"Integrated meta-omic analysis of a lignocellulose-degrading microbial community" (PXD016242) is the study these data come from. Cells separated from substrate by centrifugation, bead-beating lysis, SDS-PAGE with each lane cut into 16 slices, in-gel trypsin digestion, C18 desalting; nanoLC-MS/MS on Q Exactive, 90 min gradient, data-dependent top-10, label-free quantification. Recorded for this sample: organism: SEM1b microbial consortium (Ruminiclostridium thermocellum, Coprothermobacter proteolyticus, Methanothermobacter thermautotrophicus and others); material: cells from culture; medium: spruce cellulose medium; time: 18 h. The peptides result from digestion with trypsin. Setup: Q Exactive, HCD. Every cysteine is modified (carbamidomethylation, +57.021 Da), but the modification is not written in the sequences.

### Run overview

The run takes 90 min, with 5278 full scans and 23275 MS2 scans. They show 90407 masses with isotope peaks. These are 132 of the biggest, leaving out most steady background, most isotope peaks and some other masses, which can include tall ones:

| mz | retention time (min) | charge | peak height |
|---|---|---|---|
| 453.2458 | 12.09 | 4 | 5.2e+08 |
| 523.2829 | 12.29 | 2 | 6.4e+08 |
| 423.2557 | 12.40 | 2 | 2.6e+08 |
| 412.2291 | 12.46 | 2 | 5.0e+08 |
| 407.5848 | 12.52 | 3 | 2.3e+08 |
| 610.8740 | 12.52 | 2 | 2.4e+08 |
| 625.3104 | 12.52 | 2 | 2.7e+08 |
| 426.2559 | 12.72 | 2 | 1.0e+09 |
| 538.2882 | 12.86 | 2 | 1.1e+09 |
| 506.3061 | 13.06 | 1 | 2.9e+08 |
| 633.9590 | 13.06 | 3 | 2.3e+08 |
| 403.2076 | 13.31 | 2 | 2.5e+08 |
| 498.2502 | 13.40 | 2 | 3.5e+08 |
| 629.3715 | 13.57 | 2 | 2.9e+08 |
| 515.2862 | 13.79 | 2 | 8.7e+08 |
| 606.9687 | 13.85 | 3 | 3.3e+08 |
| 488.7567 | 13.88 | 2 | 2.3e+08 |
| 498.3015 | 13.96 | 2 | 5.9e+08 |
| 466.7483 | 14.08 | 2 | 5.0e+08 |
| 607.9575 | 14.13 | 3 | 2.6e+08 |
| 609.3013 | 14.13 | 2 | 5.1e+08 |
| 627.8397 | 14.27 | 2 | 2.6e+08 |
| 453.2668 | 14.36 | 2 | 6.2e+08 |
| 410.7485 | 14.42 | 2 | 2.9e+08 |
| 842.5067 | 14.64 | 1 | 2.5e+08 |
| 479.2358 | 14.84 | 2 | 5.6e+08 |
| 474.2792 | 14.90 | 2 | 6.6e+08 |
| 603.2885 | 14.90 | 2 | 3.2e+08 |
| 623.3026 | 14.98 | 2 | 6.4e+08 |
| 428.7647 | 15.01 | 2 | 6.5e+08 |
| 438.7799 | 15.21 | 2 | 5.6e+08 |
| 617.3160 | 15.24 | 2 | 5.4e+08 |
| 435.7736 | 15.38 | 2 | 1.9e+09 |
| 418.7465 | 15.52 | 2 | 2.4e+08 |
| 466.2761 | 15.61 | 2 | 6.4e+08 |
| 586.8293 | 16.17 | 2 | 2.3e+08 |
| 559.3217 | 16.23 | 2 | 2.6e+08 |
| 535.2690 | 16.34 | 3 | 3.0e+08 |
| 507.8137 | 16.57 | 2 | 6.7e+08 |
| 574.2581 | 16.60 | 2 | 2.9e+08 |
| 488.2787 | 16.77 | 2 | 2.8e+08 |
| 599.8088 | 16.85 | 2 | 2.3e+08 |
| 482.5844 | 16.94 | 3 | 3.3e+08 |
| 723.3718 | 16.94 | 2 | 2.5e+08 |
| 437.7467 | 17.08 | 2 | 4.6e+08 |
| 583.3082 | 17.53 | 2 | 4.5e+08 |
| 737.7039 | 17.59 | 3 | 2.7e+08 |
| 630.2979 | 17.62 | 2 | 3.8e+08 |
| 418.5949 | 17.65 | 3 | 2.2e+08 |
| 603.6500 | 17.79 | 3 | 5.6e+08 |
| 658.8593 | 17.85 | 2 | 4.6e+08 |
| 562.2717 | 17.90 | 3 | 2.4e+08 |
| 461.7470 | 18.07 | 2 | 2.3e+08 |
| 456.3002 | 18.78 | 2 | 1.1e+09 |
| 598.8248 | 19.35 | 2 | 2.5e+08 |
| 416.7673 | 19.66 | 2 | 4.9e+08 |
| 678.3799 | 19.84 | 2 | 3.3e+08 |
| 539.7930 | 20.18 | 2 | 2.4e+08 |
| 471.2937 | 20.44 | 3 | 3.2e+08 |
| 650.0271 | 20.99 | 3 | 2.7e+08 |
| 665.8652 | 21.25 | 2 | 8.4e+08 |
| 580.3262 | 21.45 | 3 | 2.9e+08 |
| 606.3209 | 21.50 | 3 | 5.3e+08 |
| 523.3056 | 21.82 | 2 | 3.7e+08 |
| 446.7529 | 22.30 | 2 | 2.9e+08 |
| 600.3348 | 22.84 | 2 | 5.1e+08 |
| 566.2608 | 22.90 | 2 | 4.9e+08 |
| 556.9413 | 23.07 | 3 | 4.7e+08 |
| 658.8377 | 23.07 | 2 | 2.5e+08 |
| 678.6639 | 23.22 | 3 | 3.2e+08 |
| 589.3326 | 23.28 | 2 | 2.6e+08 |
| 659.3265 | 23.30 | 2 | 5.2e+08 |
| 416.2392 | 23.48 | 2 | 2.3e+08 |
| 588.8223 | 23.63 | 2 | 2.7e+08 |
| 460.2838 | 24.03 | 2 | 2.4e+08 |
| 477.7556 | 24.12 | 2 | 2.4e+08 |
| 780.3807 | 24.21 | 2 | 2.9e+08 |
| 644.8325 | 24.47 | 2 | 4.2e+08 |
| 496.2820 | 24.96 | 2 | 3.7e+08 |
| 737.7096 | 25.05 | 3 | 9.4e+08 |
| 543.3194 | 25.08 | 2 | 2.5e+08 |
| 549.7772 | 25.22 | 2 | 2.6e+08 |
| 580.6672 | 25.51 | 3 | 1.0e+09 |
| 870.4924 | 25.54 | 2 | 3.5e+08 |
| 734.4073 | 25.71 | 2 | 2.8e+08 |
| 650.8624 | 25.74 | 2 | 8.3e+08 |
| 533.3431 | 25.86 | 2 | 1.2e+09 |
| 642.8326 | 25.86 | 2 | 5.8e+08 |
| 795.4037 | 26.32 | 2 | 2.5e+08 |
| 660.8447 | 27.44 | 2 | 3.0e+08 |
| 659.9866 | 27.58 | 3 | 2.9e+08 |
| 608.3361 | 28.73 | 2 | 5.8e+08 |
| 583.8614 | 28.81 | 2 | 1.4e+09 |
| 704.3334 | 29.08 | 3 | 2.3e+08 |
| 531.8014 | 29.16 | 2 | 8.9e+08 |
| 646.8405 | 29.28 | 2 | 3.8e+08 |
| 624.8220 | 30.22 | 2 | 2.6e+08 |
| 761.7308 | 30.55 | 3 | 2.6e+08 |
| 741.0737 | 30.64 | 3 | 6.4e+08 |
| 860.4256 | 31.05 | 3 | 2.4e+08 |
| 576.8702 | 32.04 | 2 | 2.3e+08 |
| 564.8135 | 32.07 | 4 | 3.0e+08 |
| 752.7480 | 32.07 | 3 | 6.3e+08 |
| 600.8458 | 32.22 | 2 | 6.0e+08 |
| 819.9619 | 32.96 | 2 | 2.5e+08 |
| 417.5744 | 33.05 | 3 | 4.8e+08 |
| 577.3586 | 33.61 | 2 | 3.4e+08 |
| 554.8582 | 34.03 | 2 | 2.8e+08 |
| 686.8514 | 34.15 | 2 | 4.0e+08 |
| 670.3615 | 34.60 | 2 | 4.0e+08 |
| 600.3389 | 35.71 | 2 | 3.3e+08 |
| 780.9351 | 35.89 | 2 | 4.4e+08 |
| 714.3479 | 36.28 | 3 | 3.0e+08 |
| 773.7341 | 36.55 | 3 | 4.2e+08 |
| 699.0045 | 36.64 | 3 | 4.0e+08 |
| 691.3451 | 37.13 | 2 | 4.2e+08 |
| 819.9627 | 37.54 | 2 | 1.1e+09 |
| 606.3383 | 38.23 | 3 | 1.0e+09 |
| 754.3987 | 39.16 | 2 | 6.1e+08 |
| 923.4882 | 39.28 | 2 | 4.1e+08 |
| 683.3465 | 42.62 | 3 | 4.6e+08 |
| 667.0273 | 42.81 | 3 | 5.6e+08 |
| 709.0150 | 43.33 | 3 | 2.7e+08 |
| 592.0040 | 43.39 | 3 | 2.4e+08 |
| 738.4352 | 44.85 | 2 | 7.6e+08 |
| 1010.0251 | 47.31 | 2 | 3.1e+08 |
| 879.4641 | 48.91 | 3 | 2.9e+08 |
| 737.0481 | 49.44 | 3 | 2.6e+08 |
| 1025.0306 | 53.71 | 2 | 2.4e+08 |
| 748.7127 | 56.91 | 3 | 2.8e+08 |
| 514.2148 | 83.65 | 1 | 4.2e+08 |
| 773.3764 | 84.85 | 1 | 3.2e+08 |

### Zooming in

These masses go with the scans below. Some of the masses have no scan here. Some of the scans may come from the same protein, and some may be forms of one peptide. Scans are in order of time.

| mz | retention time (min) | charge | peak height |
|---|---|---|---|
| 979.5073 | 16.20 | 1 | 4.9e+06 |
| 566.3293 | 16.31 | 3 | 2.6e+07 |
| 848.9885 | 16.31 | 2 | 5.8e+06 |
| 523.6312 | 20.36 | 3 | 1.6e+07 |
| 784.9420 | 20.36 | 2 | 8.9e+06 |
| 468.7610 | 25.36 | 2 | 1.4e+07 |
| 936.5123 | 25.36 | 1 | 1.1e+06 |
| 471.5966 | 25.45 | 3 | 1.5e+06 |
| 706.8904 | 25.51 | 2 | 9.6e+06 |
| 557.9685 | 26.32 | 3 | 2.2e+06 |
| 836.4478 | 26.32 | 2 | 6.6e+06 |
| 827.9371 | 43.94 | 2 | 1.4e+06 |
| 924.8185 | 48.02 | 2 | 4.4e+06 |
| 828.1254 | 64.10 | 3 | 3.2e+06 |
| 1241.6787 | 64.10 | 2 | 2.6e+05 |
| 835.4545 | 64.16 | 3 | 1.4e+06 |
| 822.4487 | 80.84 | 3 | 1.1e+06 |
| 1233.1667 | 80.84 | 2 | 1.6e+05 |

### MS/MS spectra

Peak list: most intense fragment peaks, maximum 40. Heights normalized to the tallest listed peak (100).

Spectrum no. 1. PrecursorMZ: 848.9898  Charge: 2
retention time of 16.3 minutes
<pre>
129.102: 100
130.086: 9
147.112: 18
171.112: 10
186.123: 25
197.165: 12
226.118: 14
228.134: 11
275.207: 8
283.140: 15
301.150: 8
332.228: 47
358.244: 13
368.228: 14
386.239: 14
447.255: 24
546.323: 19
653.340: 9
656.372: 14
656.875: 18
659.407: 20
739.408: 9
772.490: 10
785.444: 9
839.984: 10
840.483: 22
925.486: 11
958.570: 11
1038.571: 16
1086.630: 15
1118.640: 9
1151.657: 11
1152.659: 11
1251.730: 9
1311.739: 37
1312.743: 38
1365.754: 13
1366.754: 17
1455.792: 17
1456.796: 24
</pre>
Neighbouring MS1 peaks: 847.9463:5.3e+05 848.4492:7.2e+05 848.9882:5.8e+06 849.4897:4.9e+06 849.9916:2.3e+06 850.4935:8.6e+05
Proposed peptide: KIGSPQGAWIIVDGKK, 99%
Source protein: 8-amino-7-oxononanoate synthase (COPRO5265_1289, B5Y9Z4, Coprothermobacter proteolyticus)
Ion assignments:
- y1 +K, 147.112
- y2 +K, 275.207
- y3 +G, 332.228
- y4 +D, 447.255
- y5 +V, 546.323
- y6 +I, 659.407
- y7 +I, 772.490
- y8 +W, 958.570
- y10 +GA, 1086.630
- y12 +PQ, 1311.739
- y12^2, 656.372
- y14 +GS, 1455.792
- b4, 386.239
- b8, 739.408
- b9 +W, 925.486
- b10 +I, 1038.571
- b11 +I, 1151.657
- b13 +VD, 1365.754
- y1-18, 129.102
- y1-17, 130.086
- b4-18, 368.228
- a4, 358.244
- parent-18^2, 839.984
- parent-17^2, 840.483
- int(IG), 171.112
- int(GK), 186.123
- int(PQ), 226.118
- int(PQG), 283.140
- int(DGK), 301.150
- int(PQGAWI), 653.340
- y12^2 13C, 656.875
- b11 13C, 1152.659
- y12 13C, 1312.743
- b13 13C, 1366.754
- y14 13C, 1456.796

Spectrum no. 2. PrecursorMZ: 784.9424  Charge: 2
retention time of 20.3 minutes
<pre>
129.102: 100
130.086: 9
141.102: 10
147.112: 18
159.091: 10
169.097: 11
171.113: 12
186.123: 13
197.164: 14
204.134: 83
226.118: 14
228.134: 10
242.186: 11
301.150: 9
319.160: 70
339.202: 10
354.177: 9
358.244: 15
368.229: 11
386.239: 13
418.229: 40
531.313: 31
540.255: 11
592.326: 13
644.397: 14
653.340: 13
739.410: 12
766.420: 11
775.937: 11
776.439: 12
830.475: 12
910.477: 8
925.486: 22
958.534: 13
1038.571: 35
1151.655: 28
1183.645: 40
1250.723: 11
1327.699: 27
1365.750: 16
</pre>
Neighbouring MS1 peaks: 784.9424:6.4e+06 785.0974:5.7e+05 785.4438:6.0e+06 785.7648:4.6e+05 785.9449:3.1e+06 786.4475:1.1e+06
Relative to scan 1, this peptide measures about 128.09 Da lighter. The peaks in common include scan 1's b4, b8, b9, b10, b11, b13 and y1. Moved by the same mass: scan 1's y3 to 204.134 (y2 here), y4 to 319.160 (y3 here), y5 to 418.229 (y4 here), y6 to 531.313 (y5 here), y7 to 644.397 (y6 here).
Proposed peptide: KIGSPQGAWIIVDGK, 99%
Source protein: 8-amino-7-oxononanoate synthase (COPRO5265_1289, B5Y9Z4, Coprothermobacter proteolyticus)
Ion assignments:
- y1 +K, 147.112
- y2 +G, 204.134
- y3 +D, 319.160
- y4 +V, 418.229
- y5 +I, 531.313
- y6 +I, 644.397
- y7 +W, 830.475
- y9 +GA, 958.534
- y11 +PQ, 1183.645
- y11^2, 592.326
- y13 +GS, 1327.699
- b2 +KI, 242.186
- b4 +GS, 386.239
- b8, 739.410
- b9 +W, 925.486
- b10 +I, 1038.571
- b11 +I, 1151.655
- b12 +V, 1250.723
- b13 +D, 1365.750
- y1-18, 129.102
- y1-17, 130.086
- y2-18, 186.123
- y3-18, 301.150
- b4-18, 368.229
- a4, 358.244
- parent-18^2, 775.937
- int(IG), 171.113
- int(PQ), 226.118
- int(PQGA), 354.177
- int(PQGAW), 540.255
- int(PQGAWI), 653.340
- imm. W, 159.091
- parent-18^2 13C, 776.439

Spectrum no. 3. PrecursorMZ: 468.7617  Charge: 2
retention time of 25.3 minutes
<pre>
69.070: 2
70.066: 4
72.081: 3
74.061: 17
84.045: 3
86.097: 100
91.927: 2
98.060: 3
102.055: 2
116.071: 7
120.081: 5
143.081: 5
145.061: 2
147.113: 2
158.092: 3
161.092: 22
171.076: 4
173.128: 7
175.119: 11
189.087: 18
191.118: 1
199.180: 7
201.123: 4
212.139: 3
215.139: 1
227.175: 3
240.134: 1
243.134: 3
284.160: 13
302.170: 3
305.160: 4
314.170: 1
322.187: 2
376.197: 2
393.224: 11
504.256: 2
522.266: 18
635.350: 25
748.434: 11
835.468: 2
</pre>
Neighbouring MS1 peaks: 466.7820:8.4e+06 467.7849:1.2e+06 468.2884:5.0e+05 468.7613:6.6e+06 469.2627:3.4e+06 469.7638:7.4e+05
Proposed peptide: TSILEAFR, 99%
Source protein: Cell division protein FtsZ (ftsZ, L7VUA2, Thermoclostridium stercorarium)
Ion assignments:
- y1 +R, 175.119
- y2 +F, 322.187
- y3 +A, 393.224
- y4 +E, 522.266
- y5 +L, 635.350
- y6 +I, 748.434
- y7 +S, 835.468
- b2 +TS, 189.087
- b3 +I, 302.170
- y1-17, 158.092
- y2-17, 305.160
- y3-17, 376.197
- y4-18, 504.256
- b2-18, 171.076
- b3-18, 284.160
- a1, 74.061
- a2, 161.092
- int(SI-28), 173.128
- int(IL-28), 199.180
- int(SI), 201.123
- int(LE-28), 215.139
- int(IL), 227.175
- int(LE), 243.134
- int(LEA), 314.170
- imm. E-18, 84.045
- imm. L/I, 86.097
- imm. E, 102.055
- imm. F, 120.081

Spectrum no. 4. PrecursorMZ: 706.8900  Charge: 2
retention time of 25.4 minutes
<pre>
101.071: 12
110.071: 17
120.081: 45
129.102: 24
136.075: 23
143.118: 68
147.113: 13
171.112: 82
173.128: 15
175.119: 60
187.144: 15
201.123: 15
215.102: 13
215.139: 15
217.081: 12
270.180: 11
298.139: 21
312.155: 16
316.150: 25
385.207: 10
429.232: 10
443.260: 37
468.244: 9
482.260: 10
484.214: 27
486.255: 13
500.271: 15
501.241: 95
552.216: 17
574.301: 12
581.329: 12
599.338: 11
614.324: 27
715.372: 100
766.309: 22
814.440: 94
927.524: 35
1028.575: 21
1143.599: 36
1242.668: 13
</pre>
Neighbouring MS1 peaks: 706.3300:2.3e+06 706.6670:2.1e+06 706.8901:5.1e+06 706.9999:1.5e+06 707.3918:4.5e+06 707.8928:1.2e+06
Proposed peptide: AVVDTLVTIPNDR, 99%
Source protein: Cell division protein FtsZ (ftsZ, L7VUA2, Thermoclostridium stercorarium)
Ion assignments:
- y1 +R, 175.119
- y4 +PND, 501.241
- y5 +I, 614.324
- y6 +T, 715.372
- y7 +V, 814.440
- y8 +L, 927.524
- y9 +T, 1028.575
- y10 +D, 1143.599
- y11 +V, 1242.668
- b2 +AV, 171.112
- b3 +V, 270.180
- b4 +D, 385.207
- b5 +T, 486.255
- b6 +L, 599.338
- y4-17, 484.214
- b5-18, 468.244
- b6-18, 581.329
- a2, 143.118
- int(VT-28), 173.128
- int(TL-28), 187.144
- int(VT), 201.123
- int(VD), 215.102
- int(TL), 215.139
- int(DT), 217.081
- int(VDT-18), 298.139
- int(VDT), 316.150
- int(VDTL), 429.232

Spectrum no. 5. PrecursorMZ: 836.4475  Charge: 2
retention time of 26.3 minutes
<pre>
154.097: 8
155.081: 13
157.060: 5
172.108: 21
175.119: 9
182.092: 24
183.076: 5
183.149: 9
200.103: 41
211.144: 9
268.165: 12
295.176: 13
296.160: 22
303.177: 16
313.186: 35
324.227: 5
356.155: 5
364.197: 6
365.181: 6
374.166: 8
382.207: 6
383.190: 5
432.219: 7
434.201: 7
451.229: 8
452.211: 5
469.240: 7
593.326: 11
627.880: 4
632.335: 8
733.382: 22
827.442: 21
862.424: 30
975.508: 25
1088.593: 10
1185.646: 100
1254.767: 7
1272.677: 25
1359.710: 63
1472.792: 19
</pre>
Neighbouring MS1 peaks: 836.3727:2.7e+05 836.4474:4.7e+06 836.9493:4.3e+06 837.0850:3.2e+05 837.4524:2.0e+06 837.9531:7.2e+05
Proposed peptide: QAISSPLLETSIEGAR, 99%
Source protein: Cell division protein FtsZ (ftsZ, L7VUA2, Thermoclostridium stercorarium)
Ion assignments:
- y1 +R, 175.119
- y3 +GA, 303.177
- y4 +E, 432.219
- y6 +SI, 632.335
- y7 +T, 733.382
- y8 +E, 862.424
- y9 +L, 975.508
- y10 +L, 1088.593
- y11 +P, 1185.646
- y11^2, 593.326
- y12 +S, 1272.677
- y13 +S, 1359.710
- y14 +I, 1472.792
- b2 +QA, 200.103
- b3 +I, 313.186
- b2-18, 182.092
- b2-17, 183.076
- b3-18, 295.176
- b3-17, 296.160
- b4-18, 382.207
- b4-17, 383.190
- b5-18, 469.240
- a2, 172.108
- parent-18^2, 827.442
- int(PL-28), 183.149
- int(PL), 211.144
- int(PLL), 324.227

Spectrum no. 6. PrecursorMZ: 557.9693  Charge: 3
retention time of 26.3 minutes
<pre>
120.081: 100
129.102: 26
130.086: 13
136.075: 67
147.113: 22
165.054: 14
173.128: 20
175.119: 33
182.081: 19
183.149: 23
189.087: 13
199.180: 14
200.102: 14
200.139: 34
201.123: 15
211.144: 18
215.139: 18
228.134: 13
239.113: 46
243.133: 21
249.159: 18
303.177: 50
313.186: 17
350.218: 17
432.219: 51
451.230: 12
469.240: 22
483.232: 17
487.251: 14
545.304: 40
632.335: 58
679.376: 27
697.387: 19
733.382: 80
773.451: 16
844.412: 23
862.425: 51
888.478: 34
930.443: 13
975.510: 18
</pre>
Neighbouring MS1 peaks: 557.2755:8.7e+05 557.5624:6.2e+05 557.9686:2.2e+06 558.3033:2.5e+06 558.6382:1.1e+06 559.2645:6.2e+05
Same neutral mass as scan 5, at another charge and at about the same time. Shared peaks include scan 5's b3, y1, y3, y4, y6, y7, y8 and y9.
Proposed peptide: QAISSPLLETSIEGAR, 99%
Source protein: Cell division protein FtsZ (ftsZ, L7VUA2, Thermoclostridium stercorarium)
Ion assignments:
- y1 +R, 175.119
- y3 +GA, 303.177
- y4 +E, 432.219
- y5 +I, 545.304
- y6 +S, 632.335
- y7 +T, 733.382
- y8 +E, 862.425
- y9 +L, 975.510
- b2 +QA, 200.102
- b3 +I, 313.186
- b5 +SS, 487.251
- b7 +PL, 697.387
- y8-18, 844.412
- b5-18, 469.240
- b7-18, 679.376
- int(IS-28), 173.128
- int(PL-28), 183.149
- int(TS), 189.087
- int(IS), 201.123
- int(PL), 211.144
- int(LE-28), 215.139
- int(LE), 243.133

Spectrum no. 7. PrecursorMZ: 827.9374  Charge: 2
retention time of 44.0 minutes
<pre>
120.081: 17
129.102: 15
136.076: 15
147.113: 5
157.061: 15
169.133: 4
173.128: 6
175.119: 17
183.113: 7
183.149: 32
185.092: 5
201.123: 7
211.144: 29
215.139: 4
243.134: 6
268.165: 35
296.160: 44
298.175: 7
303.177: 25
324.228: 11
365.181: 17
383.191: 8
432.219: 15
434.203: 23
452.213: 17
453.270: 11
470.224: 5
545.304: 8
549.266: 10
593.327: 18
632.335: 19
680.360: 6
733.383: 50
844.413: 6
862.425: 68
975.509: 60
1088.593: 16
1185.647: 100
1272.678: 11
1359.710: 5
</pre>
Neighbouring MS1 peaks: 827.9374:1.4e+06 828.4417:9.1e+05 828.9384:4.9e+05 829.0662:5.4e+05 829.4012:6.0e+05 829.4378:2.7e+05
Against scan 5, the neutral mass is about 17.02 Da lighter. Shared peaks include that scan's y7, y8, y9, y10, y11, y11^2, y12 and y13. Moved by the same mass: scan 5's b3 to 296.160.
Proposed peptide: [Gln->pyro-Glu]-QAISSPLLETSIEGAR, 99%
Source protein: Cell division protein FtsZ (ftsZ, L7VUA2, Thermoclostridium stercorarium)
Ion assignments:
- y1 +R, 175.119
- y3 +GA, 303.177
- y4 +E, 432.219
- y5 +I, 545.304
- y6 +S, 632.335
- y7 +T, 733.383
- y8 +E, 862.425
- y9 +L, 975.509
- y10 +L, 1088.593
- y11 +P, 1185.647
- y11^2, 593.327
- y12 +S, 1272.678
- y13 +S, 1359.710
- b3 +[Gln->pyro-Glu]-QAI, 296.160
- b4 +S, 383.191
- b5 +S, 470.224
- b7 +PL, 680.360
- y8-18, 844.413
- b4-18, 365.181
- b5-18, 452.213
- b6-18, 549.266
- a3, 268.165
- int(IS-28), 173.128
- int(IS-18), 183.113
- int(PL-28), 183.149
- int(SP), 185.092
- int(IS), 201.123
- int(PL), 211.144
- int(LE-28), 215.139
- int(LE), 243.134
- int(SPL), 298.175
- int(PLL), 324.228
- int(PLLE), 453.270

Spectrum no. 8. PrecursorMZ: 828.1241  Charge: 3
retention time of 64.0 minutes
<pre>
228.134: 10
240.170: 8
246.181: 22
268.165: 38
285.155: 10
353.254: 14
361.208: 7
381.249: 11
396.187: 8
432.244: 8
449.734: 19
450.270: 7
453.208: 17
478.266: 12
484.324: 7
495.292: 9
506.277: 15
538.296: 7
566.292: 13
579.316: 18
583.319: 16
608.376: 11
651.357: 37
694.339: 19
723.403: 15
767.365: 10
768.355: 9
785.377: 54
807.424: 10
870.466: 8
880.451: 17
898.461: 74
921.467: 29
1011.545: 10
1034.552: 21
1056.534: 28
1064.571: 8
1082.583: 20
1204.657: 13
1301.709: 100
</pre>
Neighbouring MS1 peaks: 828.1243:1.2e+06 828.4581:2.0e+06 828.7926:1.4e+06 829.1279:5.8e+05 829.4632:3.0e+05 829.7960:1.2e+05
Proposed peptide: QGVQGISDLIAVPGLINLDFADVK, 99%
Source protein: Cell division protein FtsZ (ftsZ, L7VUA2, Thermoclostridium stercorarium)
Ion assignments:
- y2 +VK, 246.181
- y3 +D, 361.208
- y4 +A, 432.244
- y5 +F, 579.316
- y6 +D, 694.339
- y7 +L, 807.424
- y8 +N, 921.467
- y9 +I, 1034.552
- y11 +GL, 1204.657
- y12 +P, 1301.709
- y12^2, 651.357
- b3 +QGV, 285.155
- b6 +QGI, 583.319
- b8 +SD, 785.377
- b9 +L, 898.461
- b10 +I, 1011.545
- b11 +A, 1082.583
- b4-17, 396.187
- b5-17, 453.208
- b6-17, 566.292
- b8-18, 767.365
- b8-17, 768.355
- b9-18, 880.451
- b11-18, 1064.571
- a9, 870.466
- int(VQ), 228.134
- int(AVP), 268.165
- int(IAVP), 381.249
- int(PGLIN), 495.292
- int(PGLINL), 608.376

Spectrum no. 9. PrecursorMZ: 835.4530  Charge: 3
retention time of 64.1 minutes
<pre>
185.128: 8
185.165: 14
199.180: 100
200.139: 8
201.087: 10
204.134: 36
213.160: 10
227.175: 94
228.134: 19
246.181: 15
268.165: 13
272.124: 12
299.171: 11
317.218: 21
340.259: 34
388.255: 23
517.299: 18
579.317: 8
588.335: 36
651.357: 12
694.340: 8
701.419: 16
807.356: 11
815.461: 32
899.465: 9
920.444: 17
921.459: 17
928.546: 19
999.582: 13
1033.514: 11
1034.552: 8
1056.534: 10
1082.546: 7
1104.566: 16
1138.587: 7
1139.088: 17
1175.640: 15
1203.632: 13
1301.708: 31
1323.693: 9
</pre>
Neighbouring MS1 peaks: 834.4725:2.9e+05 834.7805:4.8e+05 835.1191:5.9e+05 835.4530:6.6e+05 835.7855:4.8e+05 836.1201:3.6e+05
Proposed peptide: QGVQGISDLIAVPGLINLDFADVK plus a sodium ion in place of a proton (+21.982 Da), site not determined, 40%
Source protein: Cell division protein FtsZ (ftsZ, L7VUA2, Thermoclostridium stercorarium), if the peptide is right
Ion assignments:
- y2 +VK, 246.181
- y5 +FAD, 579.317
- y6 +D, 694.340
- y8 +NL, 921.459
- y9 +I, 1034.552
- y12 +PGL, 1301.708
- y12^2, 651.357
- b8, 807.356
- b9 +L, 920.444
- b11 +IA, 1104.566
- b12 +V, 1203.632
- a12, 1175.640
- int(AVP), 268.165
- int(QGI), 299.171

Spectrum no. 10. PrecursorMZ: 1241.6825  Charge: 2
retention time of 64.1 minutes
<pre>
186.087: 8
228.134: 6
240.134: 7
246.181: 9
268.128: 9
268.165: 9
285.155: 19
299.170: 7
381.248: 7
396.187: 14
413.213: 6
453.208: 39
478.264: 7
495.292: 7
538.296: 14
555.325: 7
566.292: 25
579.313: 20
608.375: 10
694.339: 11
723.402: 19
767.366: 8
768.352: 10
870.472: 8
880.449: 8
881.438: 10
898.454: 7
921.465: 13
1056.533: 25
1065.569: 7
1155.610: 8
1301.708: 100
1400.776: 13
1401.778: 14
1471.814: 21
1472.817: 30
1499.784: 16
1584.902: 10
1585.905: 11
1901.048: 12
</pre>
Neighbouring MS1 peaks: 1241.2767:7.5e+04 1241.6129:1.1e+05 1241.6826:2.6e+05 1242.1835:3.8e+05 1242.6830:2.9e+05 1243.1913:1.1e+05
The same neutral mass as scan 8, at another charge and at about the same time. Shared peaks include that scan's b3, b9, y2, y5, y6, y8 and y12.
Proposed peptide: QGVQGISDLIAVPGLINLDFADVK, 90%
Source protein: Cell division protein FtsZ (ftsZ, L7VUA2, Thermoclostridium stercorarium)
Ion assignments:
- y2 +VK, 246.181
- y5 +FAD, 579.313
- y6 +D, 694.339
- y8 +NL, 921.465
- y12, 1301.708
- y13 +V, 1400.776
- y14 +A, 1471.814
- y15 +I, 1584.902
- b2 +QG, 186.087
- b3 +V, 285.155
- b4 +Q, 413.213
- b9, 898.454
- b3-17, 268.128
- b4-17, 396.187
- b5-17, 453.208
- b6-17, 566.292
- b8-18, 767.366
- b8-17, 768.352
- b9-18, 880.449
- b9-17, 881.438
- int(VQ), 228.134
- int(AVP), 268.165
- int(QGI), 299.170
- int(IAVP), 381.248
- int(PGLIN), 495.292
- int(PGLINL), 608.375
- y13 13C, 1401.778
- y14 13C, 1472.817
- y15 13C, 1585.905

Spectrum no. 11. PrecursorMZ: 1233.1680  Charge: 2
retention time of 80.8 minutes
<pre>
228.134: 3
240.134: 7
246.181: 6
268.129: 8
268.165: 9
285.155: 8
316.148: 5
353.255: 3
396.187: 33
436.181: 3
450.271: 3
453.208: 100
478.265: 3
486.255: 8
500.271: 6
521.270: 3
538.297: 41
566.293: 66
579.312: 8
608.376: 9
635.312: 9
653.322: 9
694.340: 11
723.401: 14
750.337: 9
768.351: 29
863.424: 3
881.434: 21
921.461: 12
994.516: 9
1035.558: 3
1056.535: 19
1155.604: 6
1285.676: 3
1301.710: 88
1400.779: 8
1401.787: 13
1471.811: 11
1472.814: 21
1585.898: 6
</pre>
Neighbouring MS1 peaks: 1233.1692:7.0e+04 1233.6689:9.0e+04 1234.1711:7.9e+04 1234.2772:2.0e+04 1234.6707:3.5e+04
Relative to scan 10, this peptide measures about 17.03 Da lighter. Shared peaks include scan 10's y2, y5, y6, y8, y12, y13 and y14. Shifted by that mass: scan 10's b3 to 268.129, b4 to 396.187, b9 to 881.434.
Proposed peptide: [Gln->pyro-Glu]-QGVQGISDLIAVPGLINLDFADVK, 99%
Source protein: Cell division protein FtsZ (ftsZ, L7VUA2, Thermoclostridium stercorarium)
Ion assignments:
- y2 +VK, 246.181
- y5 +FAD, 579.312
- y6 +D, 694.340
- y8 +NL, 921.461
- y12, 1301.710
- y13 +V, 1400.779
- y14 +A, 1471.811
- b3 +[Gln->pyro-Glu]-QGV, 268.129
- b4 +Q, 396.187
- b5 +G, 453.208
- b6 +I, 566.293
- b7 +S, 653.322
- b8 +D, 768.351
- b9 +L, 881.434
- b10 +I, 994.516
- b5-17, 436.181
- b7-18, 635.312
- b8-18, 750.337
- b9-18, 863.424
- a3, 240.134
- a6, 538.297
- int(VQ), 228.134
- int(AVP), 268.165
- int(GVQ), 285.155
- int(ISD), 316.148
- int(PGLINL), 608.376
- y13 13C, 1401.787

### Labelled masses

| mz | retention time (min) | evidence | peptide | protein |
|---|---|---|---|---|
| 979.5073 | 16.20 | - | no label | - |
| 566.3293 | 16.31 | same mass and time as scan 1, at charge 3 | KIGSPQGAWIIVDGKK | COPRO5265_1289 |
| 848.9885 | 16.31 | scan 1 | KIGSPQGAWIIVDGKK | COPRO5265_1289 |
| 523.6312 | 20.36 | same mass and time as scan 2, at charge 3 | KIGSPQGAWIIVDGK | COPRO5265_1289 |
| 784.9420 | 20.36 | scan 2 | KIGSPQGAWIIVDGK | COPRO5265_1289 |
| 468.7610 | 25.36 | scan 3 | TSILEAFR | ftsZ |
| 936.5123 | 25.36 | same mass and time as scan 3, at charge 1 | TSILEAFR | ftsZ |
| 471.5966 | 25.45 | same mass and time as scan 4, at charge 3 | AVVDTLVTIPNDR | ftsZ |
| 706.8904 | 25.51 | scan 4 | AVVDTLVTIPNDR | ftsZ |
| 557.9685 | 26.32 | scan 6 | QAISSPLLETSIEGAR | ftsZ |
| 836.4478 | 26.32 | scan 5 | QAISSPLLETSIEGAR | ftsZ |
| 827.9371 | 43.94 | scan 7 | [Gln->pyro-Glu]-QAISSPLLETSIEGAR | ftsZ |
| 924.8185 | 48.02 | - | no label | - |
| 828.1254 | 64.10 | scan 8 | QGVQGISDLIAVPGLINLDFADVK | ftsZ |
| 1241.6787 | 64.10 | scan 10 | QGVQGISDLIAVPGLINLDFADVK | ftsZ |
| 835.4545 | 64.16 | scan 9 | QGVQGISDLIAVPGLINLDFADVK + a sodium ion in place of a proton (+21.982 Da) (site open) (only a guess) | ftsZ, if the peptide is right |
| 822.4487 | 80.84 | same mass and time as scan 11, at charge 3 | [Gln->pyro-Glu]-QGVQGISDLIAVPGLINLDFADVK | ftsZ |
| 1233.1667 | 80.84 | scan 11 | [Gln->pyro-Glu]-QGVQGISDLIAVPGLINLDFADVK | ftsZ |

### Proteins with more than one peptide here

- Scans 1 and 2: 2 peptides of 8-amino-7-oxononanoate synthase (COPRO5265_1289, B5Y9Z4, Coprothermobacter proteolyticus). These scans cover residues 24-39 of its 393 residues.
- Scans 3, 4, 5, 6, 7, 8, 10 and 11: 4 peptides of Cell division protein FtsZ (ftsZ, L7VUA2, Thermoclostridium stercorarium). These scans cover residues 156-168, 177-184, 192-215 and 243-258 of its 365 residues. Scan 9 may belong here too.